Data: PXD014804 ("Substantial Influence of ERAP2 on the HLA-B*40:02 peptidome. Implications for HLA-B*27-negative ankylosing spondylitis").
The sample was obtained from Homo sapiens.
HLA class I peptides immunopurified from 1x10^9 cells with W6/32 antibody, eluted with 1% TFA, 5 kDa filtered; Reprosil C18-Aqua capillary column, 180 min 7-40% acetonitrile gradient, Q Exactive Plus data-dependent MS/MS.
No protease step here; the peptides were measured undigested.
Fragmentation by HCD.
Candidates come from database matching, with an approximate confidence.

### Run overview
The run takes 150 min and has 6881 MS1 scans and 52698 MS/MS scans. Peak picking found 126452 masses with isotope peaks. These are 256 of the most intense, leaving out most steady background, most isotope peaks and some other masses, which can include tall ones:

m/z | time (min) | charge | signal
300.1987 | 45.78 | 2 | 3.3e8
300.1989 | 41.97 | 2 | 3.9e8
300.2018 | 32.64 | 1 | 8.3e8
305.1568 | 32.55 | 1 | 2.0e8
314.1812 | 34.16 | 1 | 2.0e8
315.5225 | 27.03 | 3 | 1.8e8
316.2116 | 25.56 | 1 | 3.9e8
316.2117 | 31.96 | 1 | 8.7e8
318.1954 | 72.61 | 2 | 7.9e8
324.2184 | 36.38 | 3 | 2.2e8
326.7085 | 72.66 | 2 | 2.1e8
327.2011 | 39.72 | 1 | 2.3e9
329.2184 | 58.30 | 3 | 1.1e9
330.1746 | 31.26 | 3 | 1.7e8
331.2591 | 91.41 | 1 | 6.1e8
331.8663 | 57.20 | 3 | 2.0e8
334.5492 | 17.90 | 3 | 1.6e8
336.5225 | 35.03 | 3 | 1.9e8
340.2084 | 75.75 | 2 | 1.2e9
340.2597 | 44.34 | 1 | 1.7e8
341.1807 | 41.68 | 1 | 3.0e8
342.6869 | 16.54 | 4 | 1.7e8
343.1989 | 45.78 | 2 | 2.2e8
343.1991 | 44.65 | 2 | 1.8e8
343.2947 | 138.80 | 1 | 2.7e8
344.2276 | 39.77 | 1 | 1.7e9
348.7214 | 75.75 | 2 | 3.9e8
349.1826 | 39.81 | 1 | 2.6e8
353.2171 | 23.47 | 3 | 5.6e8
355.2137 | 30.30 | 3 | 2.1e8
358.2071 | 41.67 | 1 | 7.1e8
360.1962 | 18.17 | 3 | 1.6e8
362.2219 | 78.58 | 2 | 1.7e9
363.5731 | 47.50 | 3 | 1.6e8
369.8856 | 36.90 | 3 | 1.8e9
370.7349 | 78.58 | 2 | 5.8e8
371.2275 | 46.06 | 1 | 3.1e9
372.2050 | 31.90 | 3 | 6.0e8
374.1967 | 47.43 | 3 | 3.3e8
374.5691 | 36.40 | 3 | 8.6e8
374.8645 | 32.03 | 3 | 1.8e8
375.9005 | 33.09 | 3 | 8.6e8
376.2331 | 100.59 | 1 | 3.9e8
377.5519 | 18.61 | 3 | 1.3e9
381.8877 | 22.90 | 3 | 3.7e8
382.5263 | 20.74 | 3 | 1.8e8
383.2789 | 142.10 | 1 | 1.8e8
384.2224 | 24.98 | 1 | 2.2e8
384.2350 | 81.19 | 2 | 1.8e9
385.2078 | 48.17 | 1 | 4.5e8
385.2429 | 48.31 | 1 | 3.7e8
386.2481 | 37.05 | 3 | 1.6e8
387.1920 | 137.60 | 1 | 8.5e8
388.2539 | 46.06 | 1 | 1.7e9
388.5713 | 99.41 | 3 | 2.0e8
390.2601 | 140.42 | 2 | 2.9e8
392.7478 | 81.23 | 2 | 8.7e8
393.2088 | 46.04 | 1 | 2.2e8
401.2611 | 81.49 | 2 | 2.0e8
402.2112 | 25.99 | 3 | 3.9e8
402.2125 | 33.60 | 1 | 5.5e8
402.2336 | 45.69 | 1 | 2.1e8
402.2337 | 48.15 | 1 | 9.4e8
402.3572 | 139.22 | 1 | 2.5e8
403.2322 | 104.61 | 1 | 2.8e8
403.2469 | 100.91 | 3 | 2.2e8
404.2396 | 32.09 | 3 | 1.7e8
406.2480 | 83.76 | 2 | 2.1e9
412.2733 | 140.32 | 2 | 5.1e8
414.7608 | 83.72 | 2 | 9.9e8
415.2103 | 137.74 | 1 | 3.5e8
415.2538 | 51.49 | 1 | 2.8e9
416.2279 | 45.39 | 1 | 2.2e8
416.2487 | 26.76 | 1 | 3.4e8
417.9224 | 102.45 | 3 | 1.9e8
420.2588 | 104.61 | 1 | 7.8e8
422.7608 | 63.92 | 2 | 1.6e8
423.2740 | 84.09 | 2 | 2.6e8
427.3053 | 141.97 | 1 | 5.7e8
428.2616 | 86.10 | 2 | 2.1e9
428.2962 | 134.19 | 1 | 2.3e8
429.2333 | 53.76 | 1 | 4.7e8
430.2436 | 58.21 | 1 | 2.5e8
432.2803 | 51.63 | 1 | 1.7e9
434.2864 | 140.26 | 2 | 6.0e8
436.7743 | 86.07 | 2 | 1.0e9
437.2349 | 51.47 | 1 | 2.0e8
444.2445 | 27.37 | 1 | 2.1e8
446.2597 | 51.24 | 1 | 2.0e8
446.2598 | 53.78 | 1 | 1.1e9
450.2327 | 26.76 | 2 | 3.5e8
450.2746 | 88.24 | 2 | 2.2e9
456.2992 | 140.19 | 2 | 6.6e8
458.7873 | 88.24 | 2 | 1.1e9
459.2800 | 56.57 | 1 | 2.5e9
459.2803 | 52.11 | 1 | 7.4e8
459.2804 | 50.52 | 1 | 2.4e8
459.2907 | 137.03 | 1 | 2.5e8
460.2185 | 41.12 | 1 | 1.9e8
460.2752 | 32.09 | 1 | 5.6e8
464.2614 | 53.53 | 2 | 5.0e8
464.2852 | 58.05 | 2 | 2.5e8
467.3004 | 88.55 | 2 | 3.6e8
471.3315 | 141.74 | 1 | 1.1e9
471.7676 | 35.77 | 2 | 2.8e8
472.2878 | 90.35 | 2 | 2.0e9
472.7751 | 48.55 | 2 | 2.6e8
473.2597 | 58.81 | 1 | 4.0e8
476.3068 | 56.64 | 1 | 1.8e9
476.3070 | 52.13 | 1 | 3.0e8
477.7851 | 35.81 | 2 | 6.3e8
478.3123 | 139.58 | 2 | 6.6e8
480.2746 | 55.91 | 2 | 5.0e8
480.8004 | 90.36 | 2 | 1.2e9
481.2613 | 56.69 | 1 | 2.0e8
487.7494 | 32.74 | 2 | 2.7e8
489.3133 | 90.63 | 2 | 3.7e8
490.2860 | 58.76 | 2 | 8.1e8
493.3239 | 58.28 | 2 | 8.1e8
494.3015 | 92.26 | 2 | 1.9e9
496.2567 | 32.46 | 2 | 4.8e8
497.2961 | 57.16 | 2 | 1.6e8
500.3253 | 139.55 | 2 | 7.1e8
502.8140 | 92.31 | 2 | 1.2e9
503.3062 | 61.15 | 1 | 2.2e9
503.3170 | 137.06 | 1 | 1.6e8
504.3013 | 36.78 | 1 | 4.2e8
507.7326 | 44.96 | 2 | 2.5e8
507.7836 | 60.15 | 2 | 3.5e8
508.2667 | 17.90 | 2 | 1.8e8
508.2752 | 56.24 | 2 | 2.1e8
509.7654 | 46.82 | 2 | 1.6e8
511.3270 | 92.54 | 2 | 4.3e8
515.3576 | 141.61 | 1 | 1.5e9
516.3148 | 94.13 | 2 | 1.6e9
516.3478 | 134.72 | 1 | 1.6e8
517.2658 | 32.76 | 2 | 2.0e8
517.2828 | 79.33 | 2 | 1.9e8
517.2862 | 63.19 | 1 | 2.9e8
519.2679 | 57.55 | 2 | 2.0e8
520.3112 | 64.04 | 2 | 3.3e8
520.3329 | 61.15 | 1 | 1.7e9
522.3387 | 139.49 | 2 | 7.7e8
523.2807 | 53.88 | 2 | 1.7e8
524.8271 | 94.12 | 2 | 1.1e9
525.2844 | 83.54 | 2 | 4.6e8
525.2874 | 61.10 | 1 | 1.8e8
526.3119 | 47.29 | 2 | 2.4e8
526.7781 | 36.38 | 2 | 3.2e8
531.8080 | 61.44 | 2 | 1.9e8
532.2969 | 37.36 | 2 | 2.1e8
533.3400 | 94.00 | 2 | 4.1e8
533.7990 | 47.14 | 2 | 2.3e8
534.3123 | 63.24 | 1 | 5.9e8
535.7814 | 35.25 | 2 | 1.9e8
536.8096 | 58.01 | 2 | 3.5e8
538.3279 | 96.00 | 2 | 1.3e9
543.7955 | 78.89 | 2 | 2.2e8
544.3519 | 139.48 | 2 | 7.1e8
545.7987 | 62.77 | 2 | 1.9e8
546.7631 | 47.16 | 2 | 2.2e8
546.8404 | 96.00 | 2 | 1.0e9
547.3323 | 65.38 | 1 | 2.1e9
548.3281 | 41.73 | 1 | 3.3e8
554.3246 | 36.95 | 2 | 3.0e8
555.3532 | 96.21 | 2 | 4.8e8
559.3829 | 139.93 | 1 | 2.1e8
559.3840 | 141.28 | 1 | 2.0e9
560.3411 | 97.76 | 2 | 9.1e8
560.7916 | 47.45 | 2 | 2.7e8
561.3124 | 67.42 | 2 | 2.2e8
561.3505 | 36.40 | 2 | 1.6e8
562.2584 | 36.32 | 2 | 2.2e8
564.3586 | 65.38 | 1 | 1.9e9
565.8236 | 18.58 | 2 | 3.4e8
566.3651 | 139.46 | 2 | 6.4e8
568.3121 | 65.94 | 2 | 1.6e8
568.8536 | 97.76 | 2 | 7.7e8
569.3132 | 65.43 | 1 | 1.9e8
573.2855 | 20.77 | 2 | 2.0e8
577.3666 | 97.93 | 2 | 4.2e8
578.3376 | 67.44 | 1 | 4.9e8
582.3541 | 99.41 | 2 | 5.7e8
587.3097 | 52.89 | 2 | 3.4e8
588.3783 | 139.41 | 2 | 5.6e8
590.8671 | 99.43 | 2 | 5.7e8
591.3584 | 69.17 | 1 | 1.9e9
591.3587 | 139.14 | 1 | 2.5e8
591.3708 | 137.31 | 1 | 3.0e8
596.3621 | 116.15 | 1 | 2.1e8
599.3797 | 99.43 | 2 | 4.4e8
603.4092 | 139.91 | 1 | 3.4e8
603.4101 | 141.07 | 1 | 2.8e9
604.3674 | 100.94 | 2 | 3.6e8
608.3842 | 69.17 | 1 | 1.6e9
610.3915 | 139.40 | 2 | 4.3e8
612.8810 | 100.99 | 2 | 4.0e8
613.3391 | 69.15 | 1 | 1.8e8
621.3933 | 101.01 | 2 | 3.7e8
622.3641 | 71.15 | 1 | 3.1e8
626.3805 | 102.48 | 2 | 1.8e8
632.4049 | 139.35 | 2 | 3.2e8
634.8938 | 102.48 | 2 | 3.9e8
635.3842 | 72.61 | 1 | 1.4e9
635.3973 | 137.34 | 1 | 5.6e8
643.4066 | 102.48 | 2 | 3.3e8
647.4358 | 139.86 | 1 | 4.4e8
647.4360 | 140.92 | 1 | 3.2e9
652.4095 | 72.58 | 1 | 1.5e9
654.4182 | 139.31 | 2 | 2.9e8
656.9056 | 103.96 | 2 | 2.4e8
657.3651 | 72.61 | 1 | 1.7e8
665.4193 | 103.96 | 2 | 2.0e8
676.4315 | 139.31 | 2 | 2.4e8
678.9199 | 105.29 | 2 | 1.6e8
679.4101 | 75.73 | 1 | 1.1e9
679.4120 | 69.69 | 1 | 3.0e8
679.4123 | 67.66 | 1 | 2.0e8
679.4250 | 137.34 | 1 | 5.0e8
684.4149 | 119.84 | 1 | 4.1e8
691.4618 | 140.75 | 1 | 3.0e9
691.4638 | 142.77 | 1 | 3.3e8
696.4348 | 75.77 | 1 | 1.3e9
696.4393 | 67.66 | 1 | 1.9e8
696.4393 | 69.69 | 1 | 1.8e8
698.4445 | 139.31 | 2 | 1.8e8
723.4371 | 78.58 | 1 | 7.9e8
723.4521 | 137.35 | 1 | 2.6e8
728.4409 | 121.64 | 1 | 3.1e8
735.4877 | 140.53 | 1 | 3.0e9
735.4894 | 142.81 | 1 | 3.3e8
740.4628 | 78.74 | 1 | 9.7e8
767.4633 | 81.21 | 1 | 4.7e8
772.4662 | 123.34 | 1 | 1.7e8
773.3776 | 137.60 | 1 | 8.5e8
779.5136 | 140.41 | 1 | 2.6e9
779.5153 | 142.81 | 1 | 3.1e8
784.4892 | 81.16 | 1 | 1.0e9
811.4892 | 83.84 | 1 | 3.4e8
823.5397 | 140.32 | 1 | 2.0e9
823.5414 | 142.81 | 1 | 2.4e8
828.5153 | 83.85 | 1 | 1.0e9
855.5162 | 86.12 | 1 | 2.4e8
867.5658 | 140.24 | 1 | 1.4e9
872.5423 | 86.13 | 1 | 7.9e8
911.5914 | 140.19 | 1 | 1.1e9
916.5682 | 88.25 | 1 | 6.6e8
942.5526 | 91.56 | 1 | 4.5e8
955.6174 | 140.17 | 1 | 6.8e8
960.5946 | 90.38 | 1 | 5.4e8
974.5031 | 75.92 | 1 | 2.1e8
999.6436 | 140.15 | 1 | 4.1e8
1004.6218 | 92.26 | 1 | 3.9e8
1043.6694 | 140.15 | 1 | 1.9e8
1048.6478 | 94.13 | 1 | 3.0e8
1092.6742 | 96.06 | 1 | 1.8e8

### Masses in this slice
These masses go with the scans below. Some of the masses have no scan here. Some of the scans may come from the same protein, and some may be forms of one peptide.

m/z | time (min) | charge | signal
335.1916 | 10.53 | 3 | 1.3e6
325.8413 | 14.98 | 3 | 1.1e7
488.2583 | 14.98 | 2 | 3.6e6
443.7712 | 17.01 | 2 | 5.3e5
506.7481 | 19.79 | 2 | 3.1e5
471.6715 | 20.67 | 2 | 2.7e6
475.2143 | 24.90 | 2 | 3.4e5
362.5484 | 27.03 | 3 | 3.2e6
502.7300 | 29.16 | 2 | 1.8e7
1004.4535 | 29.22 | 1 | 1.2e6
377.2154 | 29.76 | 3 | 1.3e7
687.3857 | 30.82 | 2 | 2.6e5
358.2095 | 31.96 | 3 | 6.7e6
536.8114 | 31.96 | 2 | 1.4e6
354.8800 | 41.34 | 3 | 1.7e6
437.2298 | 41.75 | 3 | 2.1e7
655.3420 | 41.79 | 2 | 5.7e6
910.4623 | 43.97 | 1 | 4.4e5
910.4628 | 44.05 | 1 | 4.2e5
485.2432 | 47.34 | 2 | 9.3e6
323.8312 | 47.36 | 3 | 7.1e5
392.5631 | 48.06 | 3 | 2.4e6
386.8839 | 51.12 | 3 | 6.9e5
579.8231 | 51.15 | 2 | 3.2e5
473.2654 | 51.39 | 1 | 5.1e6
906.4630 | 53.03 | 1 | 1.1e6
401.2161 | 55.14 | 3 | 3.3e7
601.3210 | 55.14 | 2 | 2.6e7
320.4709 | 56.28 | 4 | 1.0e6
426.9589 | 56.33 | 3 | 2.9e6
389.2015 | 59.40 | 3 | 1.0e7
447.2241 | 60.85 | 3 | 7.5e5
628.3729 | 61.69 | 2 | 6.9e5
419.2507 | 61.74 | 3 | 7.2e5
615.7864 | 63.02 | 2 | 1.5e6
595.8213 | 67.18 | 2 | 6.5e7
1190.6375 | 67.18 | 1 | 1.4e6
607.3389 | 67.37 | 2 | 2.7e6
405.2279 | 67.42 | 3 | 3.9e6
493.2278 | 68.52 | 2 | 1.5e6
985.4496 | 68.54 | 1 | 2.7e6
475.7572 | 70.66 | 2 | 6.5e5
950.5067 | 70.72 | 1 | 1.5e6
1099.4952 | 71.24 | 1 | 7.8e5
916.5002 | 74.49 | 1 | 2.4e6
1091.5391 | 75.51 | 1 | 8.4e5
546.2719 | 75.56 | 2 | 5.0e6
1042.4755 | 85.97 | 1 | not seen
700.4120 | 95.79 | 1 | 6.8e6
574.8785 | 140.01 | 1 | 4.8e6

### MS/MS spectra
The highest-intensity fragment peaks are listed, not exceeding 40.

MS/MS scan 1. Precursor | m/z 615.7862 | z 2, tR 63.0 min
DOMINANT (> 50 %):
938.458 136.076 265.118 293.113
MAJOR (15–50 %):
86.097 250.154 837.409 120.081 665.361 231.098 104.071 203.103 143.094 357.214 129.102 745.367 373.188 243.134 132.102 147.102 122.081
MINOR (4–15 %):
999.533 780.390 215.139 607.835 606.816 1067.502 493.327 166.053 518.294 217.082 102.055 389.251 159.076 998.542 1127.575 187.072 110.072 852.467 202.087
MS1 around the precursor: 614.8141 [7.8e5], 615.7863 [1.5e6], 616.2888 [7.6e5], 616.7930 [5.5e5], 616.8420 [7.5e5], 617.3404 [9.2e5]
Peak identities: 132.102 -> y1 +L, 389.251 -> y3 +RT, 518.294 -> y4 +E, 665.361 -> y5 +F, 780.390 -> y6 +D, 837.409 -> y7 +G, 938.458 -> y8 +T, 1067.502 -> y9 +E, 293.113 -> b2 +YE, 215.139 -> y2-H2O, 265.118 -> a2, 159.076 -> int(TG), 203.103 -> int(ET-CO), 231.098 -> int(ET), 86.097 -> imm. L/I, 102.055 -> imm. E, 120.081 -> imm. F, 136.076 -> imm. Y
Putative peptide: YETGDFERTL - 99%
Source protein: Platelet-activating factor acetylhydrolase IB subunit beta (PAFAH1B1, P43034)

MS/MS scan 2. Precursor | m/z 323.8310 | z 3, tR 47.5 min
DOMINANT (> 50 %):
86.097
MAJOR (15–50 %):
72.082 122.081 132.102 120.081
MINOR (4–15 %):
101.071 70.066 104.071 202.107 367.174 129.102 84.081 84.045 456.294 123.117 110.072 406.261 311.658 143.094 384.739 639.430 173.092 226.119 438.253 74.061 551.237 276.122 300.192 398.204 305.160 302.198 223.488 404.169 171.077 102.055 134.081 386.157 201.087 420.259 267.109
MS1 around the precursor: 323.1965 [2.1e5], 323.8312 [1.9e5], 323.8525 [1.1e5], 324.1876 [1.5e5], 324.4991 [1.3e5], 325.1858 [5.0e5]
Peak identities: 132.102 -> y1 +L, 267.109 -> b2 +HE, 404.169 -> b3 +H, 551.237 -> b4 +F, 276.122 -> b4 2+, 386.157 -> b3-H2O, 367.174 -> b6-H2O 2+, 72.082 -> imm. V, 74.061 -> imm. T, 84.045 -> imm. E-H2O, 86.097 -> imm. L/I, 102.055 -> imm. E, 110.072 -> imm. H, 120.081 -> imm. F
Putative peptide: HEHFVTSL - 99%
Source protein: Platelet-activating factor acetylhydrolase IB subunit beta (PAFAH1B1, P43034)

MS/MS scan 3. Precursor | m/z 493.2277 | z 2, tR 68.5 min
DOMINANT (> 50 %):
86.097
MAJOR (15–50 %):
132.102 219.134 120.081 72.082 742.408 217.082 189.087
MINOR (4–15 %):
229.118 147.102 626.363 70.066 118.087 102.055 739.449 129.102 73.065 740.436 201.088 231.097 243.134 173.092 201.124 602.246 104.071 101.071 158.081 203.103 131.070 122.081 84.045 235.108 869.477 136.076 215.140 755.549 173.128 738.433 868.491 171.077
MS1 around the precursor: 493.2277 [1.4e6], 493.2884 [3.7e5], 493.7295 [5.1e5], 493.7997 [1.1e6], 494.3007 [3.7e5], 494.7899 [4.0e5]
Peak identities: 132.102 -> y1 +L, 219.134 -> y2 +S, 217.082 -> b2 +SE, 201.124 -> y2-H2O, 602.246 -> b7-H2O, 189.087 -> a2, 173.092 -> int(TA), 235.108 -> int(SF), 84.045 -> imm. E-H2O, 86.097 -> imm. L/I, 102.055 -> imm. E, 120.081 -> imm. F
Putative peptide: SESTAGSFSL - 90%
Source protein: Tyrosine-protein kinase Lck (LCK, P06239)

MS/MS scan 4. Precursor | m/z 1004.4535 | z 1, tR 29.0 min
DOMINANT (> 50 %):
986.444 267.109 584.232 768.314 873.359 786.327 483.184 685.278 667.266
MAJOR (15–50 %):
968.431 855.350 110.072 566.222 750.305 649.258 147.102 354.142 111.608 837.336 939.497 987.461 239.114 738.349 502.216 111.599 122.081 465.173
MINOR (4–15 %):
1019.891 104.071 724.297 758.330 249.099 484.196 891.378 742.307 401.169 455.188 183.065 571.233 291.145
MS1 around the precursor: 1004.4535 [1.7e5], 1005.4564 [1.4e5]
Peak identities: 738.349 -> y7, 267.109 -> b2 +HE, 354.142 -> b3 +S, 483.184 -> b4 +E, 584.232 -> b5 +T, 685.278 -> b6 +T, 786.327 -> b7 +T, 873.359 -> b8 +S, 465.173 -> b4-H2O, 566.222 -> b5-H2O, 667.266 -> b6-H2O, 768.314 -> b7-H2O, 855.350 -> b8-H2O, 239.114 -> a2, 455.188 -> a4, 758.330 -> a7, 986.444 -> p-H2O, 110.072 -> imm. H
Putative peptide: HESETTTSL - 99%
Source protein: Single-stranded DNA-binding protein, mitochondrial (SSBP1, Q04837)

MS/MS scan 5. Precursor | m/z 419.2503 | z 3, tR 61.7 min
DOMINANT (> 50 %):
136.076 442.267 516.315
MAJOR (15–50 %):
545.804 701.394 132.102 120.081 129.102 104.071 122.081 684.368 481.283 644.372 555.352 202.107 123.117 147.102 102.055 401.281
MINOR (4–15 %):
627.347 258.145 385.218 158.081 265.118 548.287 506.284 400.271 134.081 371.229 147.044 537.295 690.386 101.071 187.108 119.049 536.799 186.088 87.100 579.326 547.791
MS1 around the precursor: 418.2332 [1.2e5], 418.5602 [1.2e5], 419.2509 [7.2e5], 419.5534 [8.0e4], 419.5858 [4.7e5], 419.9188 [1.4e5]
Peak identities: 132.102 -> y1 +L, 516.315 -> y4 +DRI, 644.372 -> y5 +Q, 701.394 -> y6 +G, 258.145 -> b2 +KE, 371.229 -> b3 +L, 442.267 -> b4 +A, 555.352 -> b5 +L, 506.284 -> b9 2+, 627.347 -> y5-NH3, 684.368 -> y6-NH3, 385.218 -> int(DRI), 101.071 -> imm. Q, 102.055 -> imm. E
Putative peptide: KELALGQDRIL - 99%
Source protein: D-dopachrome decarboxylase (DDT, P30046)

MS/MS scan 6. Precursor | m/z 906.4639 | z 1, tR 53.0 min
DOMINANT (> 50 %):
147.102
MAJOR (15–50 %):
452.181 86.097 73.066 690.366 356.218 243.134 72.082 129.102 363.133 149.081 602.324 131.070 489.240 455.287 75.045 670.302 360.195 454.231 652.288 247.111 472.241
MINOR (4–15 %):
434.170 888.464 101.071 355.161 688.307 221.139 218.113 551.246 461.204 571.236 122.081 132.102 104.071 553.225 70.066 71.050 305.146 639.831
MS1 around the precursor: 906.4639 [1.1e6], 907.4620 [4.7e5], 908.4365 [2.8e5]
Peak identities: 218.113 -> y2 +QA, 305.146 -> y3 +S, 452.181 -> y4 +M[Oxidation], 551.246 -> y5 +V, 243.134 -> b2 +IE, 356.218 -> b3 +L, 455.287 -> b4 +V, 602.324 -> b5 +M[Oxidation], 434.170 -> y4-H2O, 360.195 -> int(LVM[Oxidation]), 363.133 -> int(M[Oxidation]SQ), 489.240 -> int(ELVM[Oxidation]), 72.082 -> imm. V, 86.097 -> imm. L/I, 101.071 -> imm. Q
Putative peptide: IELVM[Oxidation]SQA - 99%
Source protein: Nascent polypeptide-associated complex subunit alpha (NACA, Q13765)

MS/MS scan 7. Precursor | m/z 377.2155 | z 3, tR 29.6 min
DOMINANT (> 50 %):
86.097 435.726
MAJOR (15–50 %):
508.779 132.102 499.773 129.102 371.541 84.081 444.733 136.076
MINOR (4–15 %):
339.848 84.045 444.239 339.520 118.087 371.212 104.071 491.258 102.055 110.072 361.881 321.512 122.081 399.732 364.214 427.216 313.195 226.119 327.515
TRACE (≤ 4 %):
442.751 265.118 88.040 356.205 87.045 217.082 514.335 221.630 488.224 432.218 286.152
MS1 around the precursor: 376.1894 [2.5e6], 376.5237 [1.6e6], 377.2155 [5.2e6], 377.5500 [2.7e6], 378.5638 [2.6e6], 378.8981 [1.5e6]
Peak identities: 132.102 -> y1 +L, 286.152 -> b2 +RE, 221.630 -> b3 2+ +R, 435.726 -> b7 2+, 499.773 -> b8 2+ +K, 427.216 -> b7-NH3 2+, 491.258 -> b8-NH3 2+, 371.212 -> p-H2O 3+, 371.541 -> p-NH3 3+, 84.045 -> imm. E-H2O, 84.081 -> imm. K-NH3, 86.097 -> imm. L/I, 88.040 -> imm. D, 102.055 -> imm. E
Putative peptide: RERLAEDKL - 98%
Source protein: Serine/threonine-protein kinase Nek2 (NEK2, P51955)

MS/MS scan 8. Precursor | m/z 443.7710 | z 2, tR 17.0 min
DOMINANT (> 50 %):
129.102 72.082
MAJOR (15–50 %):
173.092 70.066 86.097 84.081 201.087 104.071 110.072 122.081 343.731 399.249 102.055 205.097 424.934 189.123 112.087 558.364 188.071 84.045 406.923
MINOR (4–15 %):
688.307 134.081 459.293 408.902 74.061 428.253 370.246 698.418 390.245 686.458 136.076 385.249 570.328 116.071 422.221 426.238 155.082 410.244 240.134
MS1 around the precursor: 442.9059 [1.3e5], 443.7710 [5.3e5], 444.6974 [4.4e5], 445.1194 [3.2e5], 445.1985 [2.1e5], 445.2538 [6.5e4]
Peak identities: 189.123 -> y2 +VA, 459.293 -> y5 +AAK, 558.364 -> y6 +V, 686.458 -> y7 +K, 343.731 -> y7 2+, 201.087 -> b2 +AE, 428.253 -> b4 +KV, 570.328 -> b6 +AA, 698.418 -> b7 +K, 399.249 -> b8 2+ +V, 370.246 -> y4-H2O, 410.244 -> b4-H2O, 390.245 -> b8-H2O 2+, 173.092 -> a2, 72.082 -> imm. V, 84.045 -> imm. E-H2O, 84.081 -> imm. K-NH3, 102.055 -> imm. E
Putative peptide: AEKVAAKVA - 99%
Source protein: Fumarate hydratase, mitochondrial (FH, P07954)

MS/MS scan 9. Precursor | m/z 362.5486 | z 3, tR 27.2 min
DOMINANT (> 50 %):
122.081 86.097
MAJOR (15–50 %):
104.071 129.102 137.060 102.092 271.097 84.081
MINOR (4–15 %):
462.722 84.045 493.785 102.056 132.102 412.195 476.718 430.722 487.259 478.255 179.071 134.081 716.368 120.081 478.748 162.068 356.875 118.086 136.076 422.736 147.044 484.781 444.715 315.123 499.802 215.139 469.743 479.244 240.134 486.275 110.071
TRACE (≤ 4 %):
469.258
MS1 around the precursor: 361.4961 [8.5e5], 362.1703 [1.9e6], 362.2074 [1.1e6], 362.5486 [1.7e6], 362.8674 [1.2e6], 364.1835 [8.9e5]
Peak identities: 118.086 -> y1 +V, 499.802 -> y8 2+, 484.781 -> b8 2+, 356.875 -> p-NH3 3+, 84.045 -> imm. E-H2O, 84.081 -> imm. K-NH3, 86.097 -> imm. L/I, 102.056 -> imm. E
Putative peptide: SERPKEIKV - 55% or another sequence or form - 45%
Source protein: Nibrin (NBN, O60934), if the peptide is right

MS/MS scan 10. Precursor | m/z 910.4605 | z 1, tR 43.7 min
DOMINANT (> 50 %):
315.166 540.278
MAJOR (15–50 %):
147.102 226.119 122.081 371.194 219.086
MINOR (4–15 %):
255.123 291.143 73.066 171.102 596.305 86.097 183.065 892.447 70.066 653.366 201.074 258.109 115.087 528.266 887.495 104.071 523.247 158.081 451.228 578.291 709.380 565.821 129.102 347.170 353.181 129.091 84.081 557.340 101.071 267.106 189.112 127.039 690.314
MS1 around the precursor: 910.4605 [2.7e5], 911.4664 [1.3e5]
Peak identities: 315.166 -> y3 +PQA, 540.278 -> y5 +PQ, 653.366 -> y6 +L, 258.109 -> b2 +QE, 371.194 -> b3 +L, 596.305 -> b5 +PQ, 523.247 -> y5-NH3, 578.291 -> b5-H2O, 101.071 -> a1, 892.447 -> p-H2O, 226.119 -> int(PQ), 451.228 -> int(PQPQ), 70.066 -> imm. P, 86.097 -> imm. L/I
Putative peptide: QELPQPQA - 90%
Source protein: Nascent polypeptide-associated complex subunit alpha (NACA, Q13765)

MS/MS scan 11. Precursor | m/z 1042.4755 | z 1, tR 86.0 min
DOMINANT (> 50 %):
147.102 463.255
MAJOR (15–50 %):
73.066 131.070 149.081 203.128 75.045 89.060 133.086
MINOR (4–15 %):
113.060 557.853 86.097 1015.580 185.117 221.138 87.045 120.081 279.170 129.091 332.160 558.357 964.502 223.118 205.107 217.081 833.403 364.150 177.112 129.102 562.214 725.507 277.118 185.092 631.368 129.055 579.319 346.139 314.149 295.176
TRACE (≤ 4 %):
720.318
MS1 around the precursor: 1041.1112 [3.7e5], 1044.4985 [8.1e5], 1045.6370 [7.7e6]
Peak identities: 279.170 -> y2 +FI, 463.255 -> y4 +PS, 217.081 -> b2 +SE, 364.150 -> b3 +F, 562.214 -> b5-H2O, 86.097 -> imm. L/I, 120.081 -> imm. F
Putative peptide: SEFSEPSFI - 99%
Source protein: Protein C-ets-1 (ETS1, P14921)

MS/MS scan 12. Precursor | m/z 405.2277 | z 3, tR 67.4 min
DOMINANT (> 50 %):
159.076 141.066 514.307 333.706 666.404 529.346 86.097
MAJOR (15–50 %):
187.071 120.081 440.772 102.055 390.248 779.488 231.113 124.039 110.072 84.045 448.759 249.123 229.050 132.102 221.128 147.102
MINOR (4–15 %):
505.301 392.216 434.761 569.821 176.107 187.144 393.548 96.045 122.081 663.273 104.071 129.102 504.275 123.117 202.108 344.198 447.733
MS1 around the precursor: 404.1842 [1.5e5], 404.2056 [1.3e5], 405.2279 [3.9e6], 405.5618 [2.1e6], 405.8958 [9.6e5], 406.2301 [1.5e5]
Peak identities: 132.102 -> y1 +L, 529.346 -> y5, 666.404 -> y6 +H, 333.706 -> y6 2+, 779.488 -> y7 +L, 390.248 -> y7 2+, 440.772 -> y8 2+ +T, 514.307 -> y9 2+ +F, 187.071 -> b2 +GE, 505.301 -> y9-H2O 2+, 569.821 -> y10-H2O 2+, 159.076 -> a2, 221.128 -> int(FT-CO), 231.113 -> int(FT-H2O), 249.123 -> int(FT), 84.045 -> imm. E-H2O, 86.097 -> imm. L/I, 102.055 -> imm. E, 110.072 -> imm. H, 120.081 -> imm. F
Putative peptide: GEFTLHGRAIL - 99%
Source protein: Non-structural maintenance of chromosomes element 1 homolog (NSMCE1, Q8WV22)

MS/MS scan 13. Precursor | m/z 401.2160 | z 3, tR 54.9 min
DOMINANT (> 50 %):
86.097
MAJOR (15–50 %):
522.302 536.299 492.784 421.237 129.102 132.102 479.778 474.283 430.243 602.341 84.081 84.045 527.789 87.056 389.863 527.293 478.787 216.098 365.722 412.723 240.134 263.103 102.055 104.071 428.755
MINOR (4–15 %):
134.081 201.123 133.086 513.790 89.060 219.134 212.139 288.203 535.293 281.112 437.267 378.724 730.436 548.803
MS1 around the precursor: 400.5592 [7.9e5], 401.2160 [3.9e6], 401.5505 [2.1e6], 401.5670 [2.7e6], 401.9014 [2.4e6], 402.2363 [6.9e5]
Peak identities: 132.102 -> y1 +L, 288.203 -> y2 +R, 474.283 -> y3 +W, 602.341 -> y4 +Q, 730.436 -> y5 +K, 365.722 -> y5 2+, 430.243 -> y6 2+ +E, 479.778 -> y7 2+ +V, 421.237 -> y6-H2O 2+, 535.293 -> y8-H2O 2+, 87.056 -> a1, 216.098 -> a2, 84.045 -> imm. E-H2O, 84.081 -> imm. K-NH3, 86.097 -> imm. L/I, 102.055 -> imm. E
Putative peptide: NEVEKQWRL - 99%
Source protein: Ninjurin-2 (NINJ2, Q9NZG7)

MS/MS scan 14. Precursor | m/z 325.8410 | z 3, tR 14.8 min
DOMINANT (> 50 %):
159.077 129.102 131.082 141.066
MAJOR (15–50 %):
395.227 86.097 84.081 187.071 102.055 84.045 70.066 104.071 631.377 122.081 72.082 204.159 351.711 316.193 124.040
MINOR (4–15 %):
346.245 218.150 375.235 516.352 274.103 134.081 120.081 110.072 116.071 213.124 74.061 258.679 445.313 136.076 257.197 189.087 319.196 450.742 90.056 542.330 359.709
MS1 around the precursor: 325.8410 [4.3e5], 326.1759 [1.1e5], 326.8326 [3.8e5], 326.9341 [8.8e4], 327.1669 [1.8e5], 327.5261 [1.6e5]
Peak identities: 90.056 -> y1 +A, 218.150 -> y2 +K, 346.245 -> y3 +K, 445.313 -> y4 +V, 516.352 -> y5 +A, 258.679 -> y5 2+, 631.377 -> y6 +D, 316.193 -> y6 2+, 351.711 -> y7 2+ +A, 395.227 -> y8 2+ +S, 187.071 -> b2 +GE, 274.103 -> b3 +S, 450.742 -> y9-H2O 2+, 159.077 -> a2, 72.082 -> imm. V, 84.045 -> imm. E-H2O, 84.081 -> imm. K-NH3, 102.055 -> imm. E
Putative peptide: GESADAVKKA - 99%
Source protein: RNA-binding protein FXR1 (FXR1, P51114)

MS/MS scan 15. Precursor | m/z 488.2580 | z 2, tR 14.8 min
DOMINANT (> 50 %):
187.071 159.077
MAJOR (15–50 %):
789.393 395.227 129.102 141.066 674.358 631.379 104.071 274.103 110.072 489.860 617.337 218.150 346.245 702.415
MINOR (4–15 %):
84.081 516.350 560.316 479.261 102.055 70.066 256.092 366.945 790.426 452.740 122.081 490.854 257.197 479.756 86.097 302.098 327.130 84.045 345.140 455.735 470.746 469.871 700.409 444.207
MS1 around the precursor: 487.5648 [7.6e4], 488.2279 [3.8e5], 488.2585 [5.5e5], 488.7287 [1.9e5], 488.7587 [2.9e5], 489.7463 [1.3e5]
Same neutral mass as scan 14, at another charge and at about the same time. Shared peaks include scan 14's b2, b3, y2, y3, y5, y6 and y8 2+.
Peak identities: 218.150 -> y2 +KA, 346.245 -> y3 +K, 516.350 -> y5 +AV, 631.379 -> y6 +D, 702.415 -> y7 +A, 395.227 -> y8 2+ +S, 187.071 -> b2 +GE, 274.103 -> b3 +S, 345.140 -> b4 +A, 256.092 -> b3-H2O, 327.130 -> b4-H2O, 159.077 -> a2, 257.197 -> int(KK), 84.045 -> imm. E-H2O, 84.081 -> imm. K-NH3, 102.055 -> imm. E
Putative peptide: GESADAVKKA - 99%
Source protein: RNA-binding protein FXR1 (FXR1, P51114)

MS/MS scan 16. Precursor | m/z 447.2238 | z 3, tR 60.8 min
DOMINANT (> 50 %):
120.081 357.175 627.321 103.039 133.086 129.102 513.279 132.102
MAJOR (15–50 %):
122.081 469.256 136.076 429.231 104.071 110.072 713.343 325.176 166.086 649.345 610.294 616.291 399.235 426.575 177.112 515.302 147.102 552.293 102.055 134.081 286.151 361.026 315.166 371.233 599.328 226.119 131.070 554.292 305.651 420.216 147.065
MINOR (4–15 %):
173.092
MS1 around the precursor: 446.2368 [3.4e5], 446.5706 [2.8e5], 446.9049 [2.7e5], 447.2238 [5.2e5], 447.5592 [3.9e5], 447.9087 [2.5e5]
Peak identities: 166.086 -> y1 +F, 469.256 -> y3 +FR, 616.291 -> y4 +M[Oxidation], 713.343 -> y5 +P, 357.175 -> y5 2+, 286.151 -> b2 +RE, 399.235 -> b3 +I, 513.279 -> b4 +N, 627.321 -> b5 +N, 552.293 -> y4-CH4SO, 649.345 -> y5-CH4SO, 325.176 -> y5-CH4SO 2+, 610.294 -> b5-NH3, 305.651 -> b5-NH3 2+, 599.328 -> a5, 102.055 -> imm. E, 120.081 -> imm. F
Putative peptide: REINNPM[Oxidation]FRF - 99%
Source protein: U2 snRNP-associated SURP motif-containing protein (U2SURP, O15042)

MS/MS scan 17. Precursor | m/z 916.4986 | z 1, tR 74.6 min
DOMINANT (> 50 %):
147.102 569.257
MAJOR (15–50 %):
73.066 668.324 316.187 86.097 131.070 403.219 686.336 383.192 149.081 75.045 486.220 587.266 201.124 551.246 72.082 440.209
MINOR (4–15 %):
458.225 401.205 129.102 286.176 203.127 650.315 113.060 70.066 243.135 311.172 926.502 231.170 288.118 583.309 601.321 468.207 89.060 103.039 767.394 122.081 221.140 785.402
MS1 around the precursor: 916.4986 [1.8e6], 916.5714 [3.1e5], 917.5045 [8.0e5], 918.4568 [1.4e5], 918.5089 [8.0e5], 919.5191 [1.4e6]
Peak identities: 316.187 -> y3 +PSL, 403.219 -> y4 +S, 288.118 -> b3 +AES, 401.205 -> b4 +I, 601.321 -> b6 +IS, 785.402 -> b8 +PS, 201.124 -> y2-H2O, 383.192 -> b4-H2O, 583.309 -> b6-H2O, 767.394 -> b8-H2O, 70.066 -> imm. P, 86.097 -> imm. L/I
Putative peptide: AESIISPSL - 98%
Source protein: Zinc finger protein 507 (ZNF507, Q8TCN5)

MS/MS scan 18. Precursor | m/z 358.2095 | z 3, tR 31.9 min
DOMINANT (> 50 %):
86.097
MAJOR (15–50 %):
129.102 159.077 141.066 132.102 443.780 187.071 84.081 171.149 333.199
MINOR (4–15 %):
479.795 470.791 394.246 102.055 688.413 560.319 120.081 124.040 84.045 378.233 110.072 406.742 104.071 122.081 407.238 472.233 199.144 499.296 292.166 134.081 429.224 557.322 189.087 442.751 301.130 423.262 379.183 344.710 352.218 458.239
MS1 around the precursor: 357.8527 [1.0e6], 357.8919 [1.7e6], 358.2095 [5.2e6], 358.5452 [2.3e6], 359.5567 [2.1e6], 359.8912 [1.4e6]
Peak identities: 132.102 -> y1 +I, 423.262 -> y3 +YK, 560.319 -> y4 +H, 688.413 -> y5 +K, 344.710 -> y5 2+, 394.246 -> y6 2+ +V, 443.780 -> y7 2+ +V, 187.071 -> b2 +GE, 499.296 -> y8-H2O 2+, 159.077 -> a2, 171.149 -> int(VV-CO), 199.144 -> int(VV), 292.166 -> int(YK), 301.130 -> int(HY), 429.224 -> int(KHY), 557.322 -> int(KHYK), 84.045 -> imm. E-H2O, 84.081 -> imm. K-NH3, 86.097 -> imm. L/I, 102.055 -> imm. E, 110.072 -> imm. H
Putative peptide: GEVVKHYKI - 99%
Source protein: Tyrosine-protein kinase Lck (LCK, P06239)

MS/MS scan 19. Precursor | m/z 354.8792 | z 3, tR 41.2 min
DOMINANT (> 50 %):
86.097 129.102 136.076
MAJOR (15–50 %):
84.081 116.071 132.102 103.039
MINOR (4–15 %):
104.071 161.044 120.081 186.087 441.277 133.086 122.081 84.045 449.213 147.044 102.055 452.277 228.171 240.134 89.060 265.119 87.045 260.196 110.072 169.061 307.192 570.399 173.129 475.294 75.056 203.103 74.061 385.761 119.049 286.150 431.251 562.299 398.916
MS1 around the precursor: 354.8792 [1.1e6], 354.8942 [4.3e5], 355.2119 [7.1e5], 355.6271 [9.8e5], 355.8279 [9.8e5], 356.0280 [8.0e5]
Peak identities: 116.071 -> y1 +P, 570.399 -> y5, 385.761 -> y7 2+ +TV, 441.277 -> y8-H2O 2+, 265.119 -> a2, 74.061 -> imm. T, 84.045 -> imm. E-H2O, 84.081 -> imm. K-NH3, 102.055 -> imm. E, 136.076 -> imm. Y
Putative peptide: YETVVKVKP - 90%
Source protein: Serine/threonine-protein phosphatase 5 (PPP5C, P53041)

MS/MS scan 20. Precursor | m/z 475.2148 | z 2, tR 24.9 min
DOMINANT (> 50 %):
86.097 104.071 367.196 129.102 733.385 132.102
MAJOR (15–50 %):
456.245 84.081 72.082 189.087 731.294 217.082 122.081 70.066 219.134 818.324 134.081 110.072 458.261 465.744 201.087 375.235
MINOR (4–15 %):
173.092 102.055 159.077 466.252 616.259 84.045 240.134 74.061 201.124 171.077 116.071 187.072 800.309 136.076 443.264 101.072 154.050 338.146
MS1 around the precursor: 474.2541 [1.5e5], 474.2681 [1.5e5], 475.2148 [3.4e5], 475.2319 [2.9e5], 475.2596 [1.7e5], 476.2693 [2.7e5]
Peak identities: 132.102 -> y1 +L, 219.134 -> y2 +S, 616.259 -> b5, 731.294 -> b6 +D, 818.324 -> b7 +S, 201.124 -> y2-H2O, 800.309 -> b7-H2O, 84.045 -> imm. E-H2O, 86.097 -> imm. L/I, 102.055 -> imm. E
Putative peptide: RENESDSL - 45% or READGSDSL - 10% or another sequence or form - 45%

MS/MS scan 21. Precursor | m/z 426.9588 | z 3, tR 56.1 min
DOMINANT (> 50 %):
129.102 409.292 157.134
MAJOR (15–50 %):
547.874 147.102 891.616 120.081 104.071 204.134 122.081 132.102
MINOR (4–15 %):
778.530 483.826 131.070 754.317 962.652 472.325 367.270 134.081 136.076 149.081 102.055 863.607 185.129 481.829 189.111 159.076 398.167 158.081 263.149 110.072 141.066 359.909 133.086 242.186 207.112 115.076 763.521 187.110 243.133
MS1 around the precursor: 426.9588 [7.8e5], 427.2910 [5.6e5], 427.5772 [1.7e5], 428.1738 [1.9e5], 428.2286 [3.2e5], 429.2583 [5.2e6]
Peak identities: 204.134 -> y2 +KG, 483.826 -> y9 2+, 547.874 -> y10 2+ +K, 185.129 -> b2 +AI, 962.652 -> b9, 481.829 -> b9 2+, 187.110 -> y2-NH3, 157.134 -> a2
Putative peptide: AIKLRPIAVIKG - 90%
Source protein: RNA-splicing ligase RtcB homolog (RTCB, Q9Y3I0)

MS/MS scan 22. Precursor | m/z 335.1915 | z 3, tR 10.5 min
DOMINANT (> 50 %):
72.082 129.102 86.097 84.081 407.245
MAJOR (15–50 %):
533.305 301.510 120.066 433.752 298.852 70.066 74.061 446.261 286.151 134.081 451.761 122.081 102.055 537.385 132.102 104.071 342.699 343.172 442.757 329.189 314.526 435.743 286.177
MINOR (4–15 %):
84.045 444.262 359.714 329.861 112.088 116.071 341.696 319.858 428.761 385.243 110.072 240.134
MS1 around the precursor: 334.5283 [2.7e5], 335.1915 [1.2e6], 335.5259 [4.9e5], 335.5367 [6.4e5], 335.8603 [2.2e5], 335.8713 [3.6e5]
Peak identities: 120.066 -> y1 +T, 533.305 -> y5, 359.714 -> y7 2+ +GK, 286.151 -> b2 +RE, 343.172 -> b3 +G, 342.699 -> b6 2+ +KGR, 442.757 -> b8 2+ +IS, 102.055 -> y1-H2O, 433.752 -> b8-H2O 2+, 329.189 -> p-H2O 3+, 74.061 -> imm. T, 84.045 -> imm. E-H2O, 84.081 -> imm. K-NH3, 86.097 -> imm. L/I, 112.088 -> imm. R-NH3
Putative peptide: REGKGRIST - 90%
Source protein: Cytoskeleton-associated protein 5 (CKAP5, Q14008)

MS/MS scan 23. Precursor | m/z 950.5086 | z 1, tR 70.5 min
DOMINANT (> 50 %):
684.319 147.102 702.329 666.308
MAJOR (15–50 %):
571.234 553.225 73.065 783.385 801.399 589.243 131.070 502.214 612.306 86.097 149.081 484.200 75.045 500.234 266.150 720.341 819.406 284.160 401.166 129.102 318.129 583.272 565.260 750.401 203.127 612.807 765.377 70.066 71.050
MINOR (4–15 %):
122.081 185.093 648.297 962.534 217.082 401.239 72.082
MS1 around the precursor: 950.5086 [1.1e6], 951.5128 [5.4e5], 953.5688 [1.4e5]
Peak identities: 217.082 -> b2 +SE, 318.129 -> b3 +T, 720.341 -> b7, 819.406 -> b8 +V, 401.166 -> b4-H2O, 502.214 -> b5-H2O, 589.243 -> b6-H2O, 702.329 -> b7-H2O, 801.399 -> b8-H2O, 401.239 -> int(TSLV), 72.082 -> imm. V, 86.097 -> imm. L/I
Putative peptide: SETTTSLVL - 98%
Source protein: Single-stranded DNA-binding protein, mitochondrial (SSBP1, Q04837)

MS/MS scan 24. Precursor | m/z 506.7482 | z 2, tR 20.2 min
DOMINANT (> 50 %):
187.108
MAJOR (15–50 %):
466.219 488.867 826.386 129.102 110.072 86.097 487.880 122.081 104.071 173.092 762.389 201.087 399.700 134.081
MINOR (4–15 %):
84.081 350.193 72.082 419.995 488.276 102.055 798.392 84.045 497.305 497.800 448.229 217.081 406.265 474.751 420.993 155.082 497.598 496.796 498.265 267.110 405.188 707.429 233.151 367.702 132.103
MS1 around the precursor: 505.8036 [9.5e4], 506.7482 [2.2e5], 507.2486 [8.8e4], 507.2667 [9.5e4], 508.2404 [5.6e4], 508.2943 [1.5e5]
Peak identities: 187.108 -> y2 +PA, 267.110 -> b2 +HE, 826.386 -> b7, 762.389 -> b7-CH4SO, 405.188 -> b7-NH3 2+, 798.392 -> a7, 474.751 -> p-CH4SO 2+, 84.045 -> imm. E-H2O, 84.081 -> imm. K-NH3, 86.097 -> imm. L/I, 102.055 -> imm. E, 110.072 -> imm. H
Putative peptide: HEM[Oxidation]KNGIPA - 80% or another sequence or form - 20%
Source protein: Acyl-protein thioesterase 2 (LYPLA2, O95372), if the peptide is right

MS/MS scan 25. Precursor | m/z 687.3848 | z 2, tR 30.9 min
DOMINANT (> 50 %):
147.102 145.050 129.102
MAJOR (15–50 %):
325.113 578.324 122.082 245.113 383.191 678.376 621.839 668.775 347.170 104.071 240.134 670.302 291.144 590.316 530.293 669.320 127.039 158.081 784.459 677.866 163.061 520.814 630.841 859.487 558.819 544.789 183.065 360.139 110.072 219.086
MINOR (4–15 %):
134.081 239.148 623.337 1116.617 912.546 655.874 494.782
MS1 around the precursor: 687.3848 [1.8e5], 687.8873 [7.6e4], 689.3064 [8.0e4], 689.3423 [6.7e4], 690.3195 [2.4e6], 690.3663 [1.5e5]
Peak identities: 590.316 -> y5, 859.487 -> y8 +GIV, 1116.617 -> y10 +KE, 558.819 -> y10 2+, 623.337 -> y11 2+ +E, 784.459 -> b7, 912.546 -> b8 +K, 520.814 -> b9 2+ +Q, 578.324 -> b10 2+ +D, 621.839 -> b11 2+ +S, 240.134 -> b2-H2O, 678.376 -> p-H2O 2+
Putative peptide: KEKEGIVKQDSL - 99%
Source protein: FACT complex subunit SPT16 (SUPT16H, Q9Y5B9)

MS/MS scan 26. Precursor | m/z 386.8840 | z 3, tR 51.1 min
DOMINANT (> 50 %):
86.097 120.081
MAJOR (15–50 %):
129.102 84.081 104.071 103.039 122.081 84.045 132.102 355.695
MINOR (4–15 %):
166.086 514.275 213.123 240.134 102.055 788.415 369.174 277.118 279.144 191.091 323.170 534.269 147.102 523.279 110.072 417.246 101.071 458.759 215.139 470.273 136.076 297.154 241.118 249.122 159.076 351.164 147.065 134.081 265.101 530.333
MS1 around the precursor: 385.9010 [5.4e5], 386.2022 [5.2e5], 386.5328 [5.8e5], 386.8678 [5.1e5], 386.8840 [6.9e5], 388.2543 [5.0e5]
Peak identities: 132.102 -> y1 +L, 417.246 -> y3 +ER, 530.333 -> y4 +L, 788.415 -> y6 +EE, 458.759 -> y7 2+ +K, 523.279 -> y8 2+ +E, 514.275 -> b8 2+, 215.139 -> a2, 84.045 -> imm. E-H2O, 84.081 -> imm. K-NH3, 86.097 -> imm. L/I, 102.055 -> imm. E
Putative peptide: LEKEELERL - 99%
Source protein: TGF-beta-activated kinase 1 and MAP3K7-binding protein 3 (TAB3, Q8N5C8)

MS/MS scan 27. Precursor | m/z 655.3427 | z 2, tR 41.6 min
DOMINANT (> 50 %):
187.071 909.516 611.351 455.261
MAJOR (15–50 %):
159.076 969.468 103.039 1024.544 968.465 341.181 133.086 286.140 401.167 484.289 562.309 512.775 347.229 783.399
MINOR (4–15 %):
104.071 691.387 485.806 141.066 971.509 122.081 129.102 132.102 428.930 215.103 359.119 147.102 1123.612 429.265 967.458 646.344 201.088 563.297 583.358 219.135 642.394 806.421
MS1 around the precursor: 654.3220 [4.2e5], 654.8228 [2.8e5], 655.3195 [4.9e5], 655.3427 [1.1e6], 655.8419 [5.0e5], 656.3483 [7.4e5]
Peak identities: 132.102 -> y1 +L, 219.135 -> y2 +S, 347.229 -> y3 +K, 484.289 -> y4 +H, 583.358 -> y5 +V, 909.516 -> y8 +PTQ, 455.261 -> y8 2+, 1024.544 -> y9 +D, 512.775 -> y9 2+, 1123.612 -> y10 +V, 562.309 -> y10 2+, 187.071 -> b2 +GE, 286.140 -> b3 +V, 401.167 -> b4 +D, 159.076 -> a2, 215.103 -> int(VD), 563.297 -> int(PTQVH), 691.387 -> int(PTQVHK)
Putative peptide: GEVDPTQVHKSL - 99%
Source protein: Tubulin gamma-2 chain (TUBG2, Q9NRH3) (or a close relative)

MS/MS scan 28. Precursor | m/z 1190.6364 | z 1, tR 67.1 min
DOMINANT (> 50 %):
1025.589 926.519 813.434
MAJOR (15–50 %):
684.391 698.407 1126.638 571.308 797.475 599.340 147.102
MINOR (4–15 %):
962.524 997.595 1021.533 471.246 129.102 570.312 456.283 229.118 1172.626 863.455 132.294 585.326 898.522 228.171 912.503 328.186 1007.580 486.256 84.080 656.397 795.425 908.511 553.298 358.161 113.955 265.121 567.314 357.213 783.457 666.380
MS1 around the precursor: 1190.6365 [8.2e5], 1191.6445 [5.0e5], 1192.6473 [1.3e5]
Peak identities: 265.121 -> y2 +VM[Oxidation], 863.455 -> y7, 962.524 -> y8 +V, 229.118 -> b2 +VE, 328.186 -> b3 +V, 456.283 -> b4 +K, 571.308 -> b5 +D, 684.391 -> b6 +I, 813.434 -> b7 +E, 926.519 -> b8 +L, 1025.589 -> b9 +V, 553.298 -> b5-H2O, 666.380 -> b6-H2O, 795.425 -> b7-H2O, 908.511 -> b8-H2O, 1007.580 -> b9-H2O, 656.397 -> a6, 898.522 -> a8, 997.595 -> a9, 1126.638 -> p-CH4SO, 1172.626 -> p-H2O, 228.171 -> int(VK), 357.213 -> int(EVK), 358.161 -> int(DIE), 471.246 -> int(DIEL), 486.256 -> int(KDIE), 84.080 -> imm. K-NH3
Putative peptide: VEVKDIELVM[Oxidation] - 99%
Source protein: Nascent polypeptide-associated complex subunit alpha (NACA, Q13765)

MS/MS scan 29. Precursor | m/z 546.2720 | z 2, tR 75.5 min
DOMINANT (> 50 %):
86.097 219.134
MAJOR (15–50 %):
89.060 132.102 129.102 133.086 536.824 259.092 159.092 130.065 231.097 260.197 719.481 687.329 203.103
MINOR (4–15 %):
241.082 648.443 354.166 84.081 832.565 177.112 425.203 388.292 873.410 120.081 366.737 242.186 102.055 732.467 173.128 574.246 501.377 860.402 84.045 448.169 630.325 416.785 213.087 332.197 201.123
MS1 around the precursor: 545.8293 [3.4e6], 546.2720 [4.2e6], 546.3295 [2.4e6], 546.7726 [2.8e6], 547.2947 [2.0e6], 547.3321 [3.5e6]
Peak identities: 132.102 -> y1 +L, 219.134 -> y2 +S, 574.246 -> b5, 687.329 -> b6 +I, 873.410 -> b7 +W, 201.123 -> y2-H2O, 84.045 -> imm. E-H2O, 84.081 -> imm. K-NH3, 86.097 -> imm. L/I, 102.055 -> imm. E, 159.092 -> imm. W
Putative peptide: NEKSDIWSL - 99%
Source protein: Serine/threonine-protein kinase Nek2 (NEK2, P51955)
Looks chimeric with: EEIAFLKKL, charge 2, m/z 545.83; its peaks: 259.092 -> b2, 260.197 -> y2, 388.292 -> y3, 501.377 -> y4, 648.443 -> y5, 719.481 -> y6, 832.565 -> y7

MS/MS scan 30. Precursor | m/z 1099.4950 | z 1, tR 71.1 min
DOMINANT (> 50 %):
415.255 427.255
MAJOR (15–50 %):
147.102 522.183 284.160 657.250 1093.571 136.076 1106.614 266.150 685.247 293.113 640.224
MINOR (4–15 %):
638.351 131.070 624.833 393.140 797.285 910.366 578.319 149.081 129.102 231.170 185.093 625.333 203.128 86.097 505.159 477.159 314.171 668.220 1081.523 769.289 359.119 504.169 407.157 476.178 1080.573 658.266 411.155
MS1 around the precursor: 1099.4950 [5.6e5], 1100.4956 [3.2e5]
Peak identities: 231.170 -> y2 +VI, 415.255 -> y4 +PS, 578.319 -> y5 +Y, 293.113 -> b2 +YE, 407.157 -> b3 +N, 522.183 -> b4 +D, 685.247 -> b5 +Y, 504.169 -> b4-H2O, 505.159 -> b4-NH3, 668.220 -> b5-NH3, 657.250 -> a5, 266.150 -> int(PSV-H2O), 284.160 -> int(PSV), 359.119 -> int(END), 393.140 -> int(NDY), 86.097 -> imm. L/I, 136.076 -> imm. Y
Putative peptide: YENDYPSVI - 99%
Source protein: Protein C-ets-1 (ETS1, P14921)

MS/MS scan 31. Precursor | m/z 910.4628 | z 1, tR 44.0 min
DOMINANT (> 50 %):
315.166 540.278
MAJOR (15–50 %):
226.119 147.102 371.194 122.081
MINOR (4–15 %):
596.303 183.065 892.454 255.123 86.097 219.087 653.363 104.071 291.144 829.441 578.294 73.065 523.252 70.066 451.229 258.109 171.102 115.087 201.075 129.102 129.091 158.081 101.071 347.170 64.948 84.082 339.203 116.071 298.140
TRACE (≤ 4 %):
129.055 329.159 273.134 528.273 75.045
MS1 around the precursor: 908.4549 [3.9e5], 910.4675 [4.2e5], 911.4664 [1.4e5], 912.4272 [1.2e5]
Same precursor as scan 10 and at about the same time. Shared peaks include that scan's b2, b3, b5, y3, y5 and y6.
Peak identities: 315.166 -> y3 +PQA, 540.278 -> y5 +PQ, 653.363 -> y6 +L, 258.109 -> b2 +QE, 371.194 -> b3 +L, 596.303 -> b5 +PQ, 523.252 -> y5-NH3, 578.294 -> b5-H2O, 101.071 -> a1, 892.454 -> p-H2O, 226.119 -> int(PQ), 339.203 -> int(LPQ), 451.229 -> int(PQPQ), 70.066 -> imm. P, 86.097 -> imm. L/I
Putative peptide: QELPQPQA - 90%
Source protein: Nascent polypeptide-associated complex subunit alpha (NACA, Q13765)

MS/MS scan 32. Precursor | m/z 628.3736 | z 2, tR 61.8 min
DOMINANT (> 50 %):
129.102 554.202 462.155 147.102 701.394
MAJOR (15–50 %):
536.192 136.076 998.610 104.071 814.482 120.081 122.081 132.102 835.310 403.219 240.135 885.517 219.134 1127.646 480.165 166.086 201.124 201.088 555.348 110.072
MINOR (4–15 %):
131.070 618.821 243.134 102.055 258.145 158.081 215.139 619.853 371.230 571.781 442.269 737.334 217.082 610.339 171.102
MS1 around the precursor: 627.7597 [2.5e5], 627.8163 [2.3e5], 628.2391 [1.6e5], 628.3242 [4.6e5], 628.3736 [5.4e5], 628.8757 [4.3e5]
Same neutral mass as scan 5, in a different charge state and at about the same time. The peaks in common include that scan's b2, b3, b4, b5, y1 and y6.
Peak identities: 132.102 -> y1 +L, 701.394 -> y6, 814.482 -> y7 +L, 885.517 -> y8 +A, 998.610 -> y9 +L, 1127.646 -> y10 +E, 258.145 -> b2 +KE, 371.230 -> b3 +L, 442.269 -> b4 +A, 555.348 -> b5 +L, 240.135 -> b2-H2O, 619.853 -> p-NH3 2+, 102.055 -> imm. E
Putative peptide: KELALGQDRIL - 99%
Source protein: D-dopachrome decarboxylase (DDT, P30046)

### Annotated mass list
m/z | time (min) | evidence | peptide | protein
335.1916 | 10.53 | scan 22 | REGKGRIST | CKAP5
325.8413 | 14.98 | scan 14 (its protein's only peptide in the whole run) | GESADAVKKA | FXR1 (rests on one peptide)
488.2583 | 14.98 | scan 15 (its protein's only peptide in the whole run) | GESADAVKKA | FXR1 (rests on one peptide)
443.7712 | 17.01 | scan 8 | AEKVAAKVA | FH
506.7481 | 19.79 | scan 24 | HEM[Oxidation]KNGIPA (uncertain) | LYPLA2, if the peptide is right
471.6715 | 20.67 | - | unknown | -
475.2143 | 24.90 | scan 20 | RENESDSL (only a guess) | -
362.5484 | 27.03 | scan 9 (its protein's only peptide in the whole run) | SERPKEIKV (uncertain) | NBN, if the peptide is right (rests on one peptide)
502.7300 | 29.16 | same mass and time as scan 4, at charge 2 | HESETTTSL | SSBP1
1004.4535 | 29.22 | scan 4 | HESETTTSL | SSBP1
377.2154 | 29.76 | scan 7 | RERLAEDKL | NEK2
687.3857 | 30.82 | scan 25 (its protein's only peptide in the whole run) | KEKEGIVKQDSL | SUPT16H (rests on one peptide)
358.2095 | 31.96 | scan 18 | GEVVKHYKI | LCK
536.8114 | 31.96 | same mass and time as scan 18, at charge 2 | GEVVKHYKI | LCK
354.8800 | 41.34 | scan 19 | YETVVKVKP | PPP5C
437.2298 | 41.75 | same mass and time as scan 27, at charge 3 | GEVDPTQVHKSL | TUBG2 (or a close relative)
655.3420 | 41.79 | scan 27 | GEVDPTQVHKSL | TUBG2 (or a close relative)
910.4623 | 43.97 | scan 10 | QELPQPQA | NACA
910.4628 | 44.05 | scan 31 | QELPQPQA | NACA
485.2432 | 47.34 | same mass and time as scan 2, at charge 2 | HEHFVTSL | PAFAH1B1
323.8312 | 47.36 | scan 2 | HEHFVTSL | PAFAH1B1
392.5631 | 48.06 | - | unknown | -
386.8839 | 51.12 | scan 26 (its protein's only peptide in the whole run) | LEKEELERL | TAB3 (rests on one peptide)
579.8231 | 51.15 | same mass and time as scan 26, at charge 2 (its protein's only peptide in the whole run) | LEKEELERL | TAB3 (rests on one peptide)
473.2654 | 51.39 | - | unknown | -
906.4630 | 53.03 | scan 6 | IELVM[Oxidation]SQA | NACA
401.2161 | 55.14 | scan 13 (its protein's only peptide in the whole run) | NEVEKQWRL | NINJ2 (rests on one peptide)
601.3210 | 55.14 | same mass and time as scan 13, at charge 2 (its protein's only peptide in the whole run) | NEVEKQWRL | NINJ2 (rests on one peptide)
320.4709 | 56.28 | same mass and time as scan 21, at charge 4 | AIKLRPIAVIKG | RTCB
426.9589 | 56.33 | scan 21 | AIKLRPIAVIKG | RTCB
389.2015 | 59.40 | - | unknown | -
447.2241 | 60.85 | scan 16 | REINNPM[Oxidation]FRF | U2SURP
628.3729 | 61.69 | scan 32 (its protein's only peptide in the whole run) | KELALGQDRIL | DDT (rests on one peptide)
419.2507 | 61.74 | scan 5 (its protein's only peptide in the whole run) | KELALGQDRIL | DDT (rests on one peptide)
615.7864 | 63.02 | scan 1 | YETGDFERTL | PAFAH1B1
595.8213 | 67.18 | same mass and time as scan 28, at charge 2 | VEVKDIELVM[Oxidation] | NACA
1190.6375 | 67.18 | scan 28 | VEVKDIELVM[Oxidation] | NACA
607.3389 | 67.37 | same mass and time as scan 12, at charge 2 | GEFTLHGRAIL | NSMCE1
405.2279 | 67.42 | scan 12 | GEFTLHGRAIL | NSMCE1
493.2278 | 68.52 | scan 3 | SESTAGSFSL | LCK
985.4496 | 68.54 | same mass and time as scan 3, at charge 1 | SESTAGSFSL | LCK
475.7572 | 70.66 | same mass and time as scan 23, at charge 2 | SETTTSLVL | SSBP1
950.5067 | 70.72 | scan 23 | SETTTSLVL | SSBP1
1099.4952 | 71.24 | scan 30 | YENDYPSVI | ETS1
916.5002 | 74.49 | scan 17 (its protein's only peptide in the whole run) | AESIISPSL | ZNF507 (rests on one peptide)
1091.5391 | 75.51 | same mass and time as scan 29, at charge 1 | NEKSDIWSL | NEK2
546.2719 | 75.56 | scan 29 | NEKSDIWSL | NEK2
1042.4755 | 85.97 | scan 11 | SEFSEPSFI | ETS1
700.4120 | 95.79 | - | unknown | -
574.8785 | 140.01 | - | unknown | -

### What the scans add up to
- Scans 1 and 2: 2 peptides of Platelet-activating factor acetylhydrolase IB subunit beta (PAFAH1B1, P43034). These scans cover residues 137-146 and 379-386 of its 410 residues.
- Scans 3 and 18: 2 peptides of Tyrosine-protein kinase Lck (LCK, P06239). These scans cover residues 156-165 and 175-183 of its 509 residues.
- Scans 4 and 23: 2 peptides of Single-stranded DNA-binding protein, mitochondrial (SSBP1, Q04837). These scans cover residues 16-26 of its 148 residues.
- Scans 6, 10, 28 and 31: 3 peptides of Nascent polypeptide-associated complex subunit alpha (NACA, Q13765). These scans cover residues 14-21 and 176-188 of its 215 residues.
- Scans 7 and 29: 2 peptides of Serine/threonine-protein kinase Nek2 (NEK2, P51955). These scans cover residues 194-202 and 337-345 of its 445 residues.
- Scans 11 and 30: 2 peptides of Protein C-ets-1 (ETS1, P14921). These scans cover residues 173-181 and 201-209 of its 441 residues.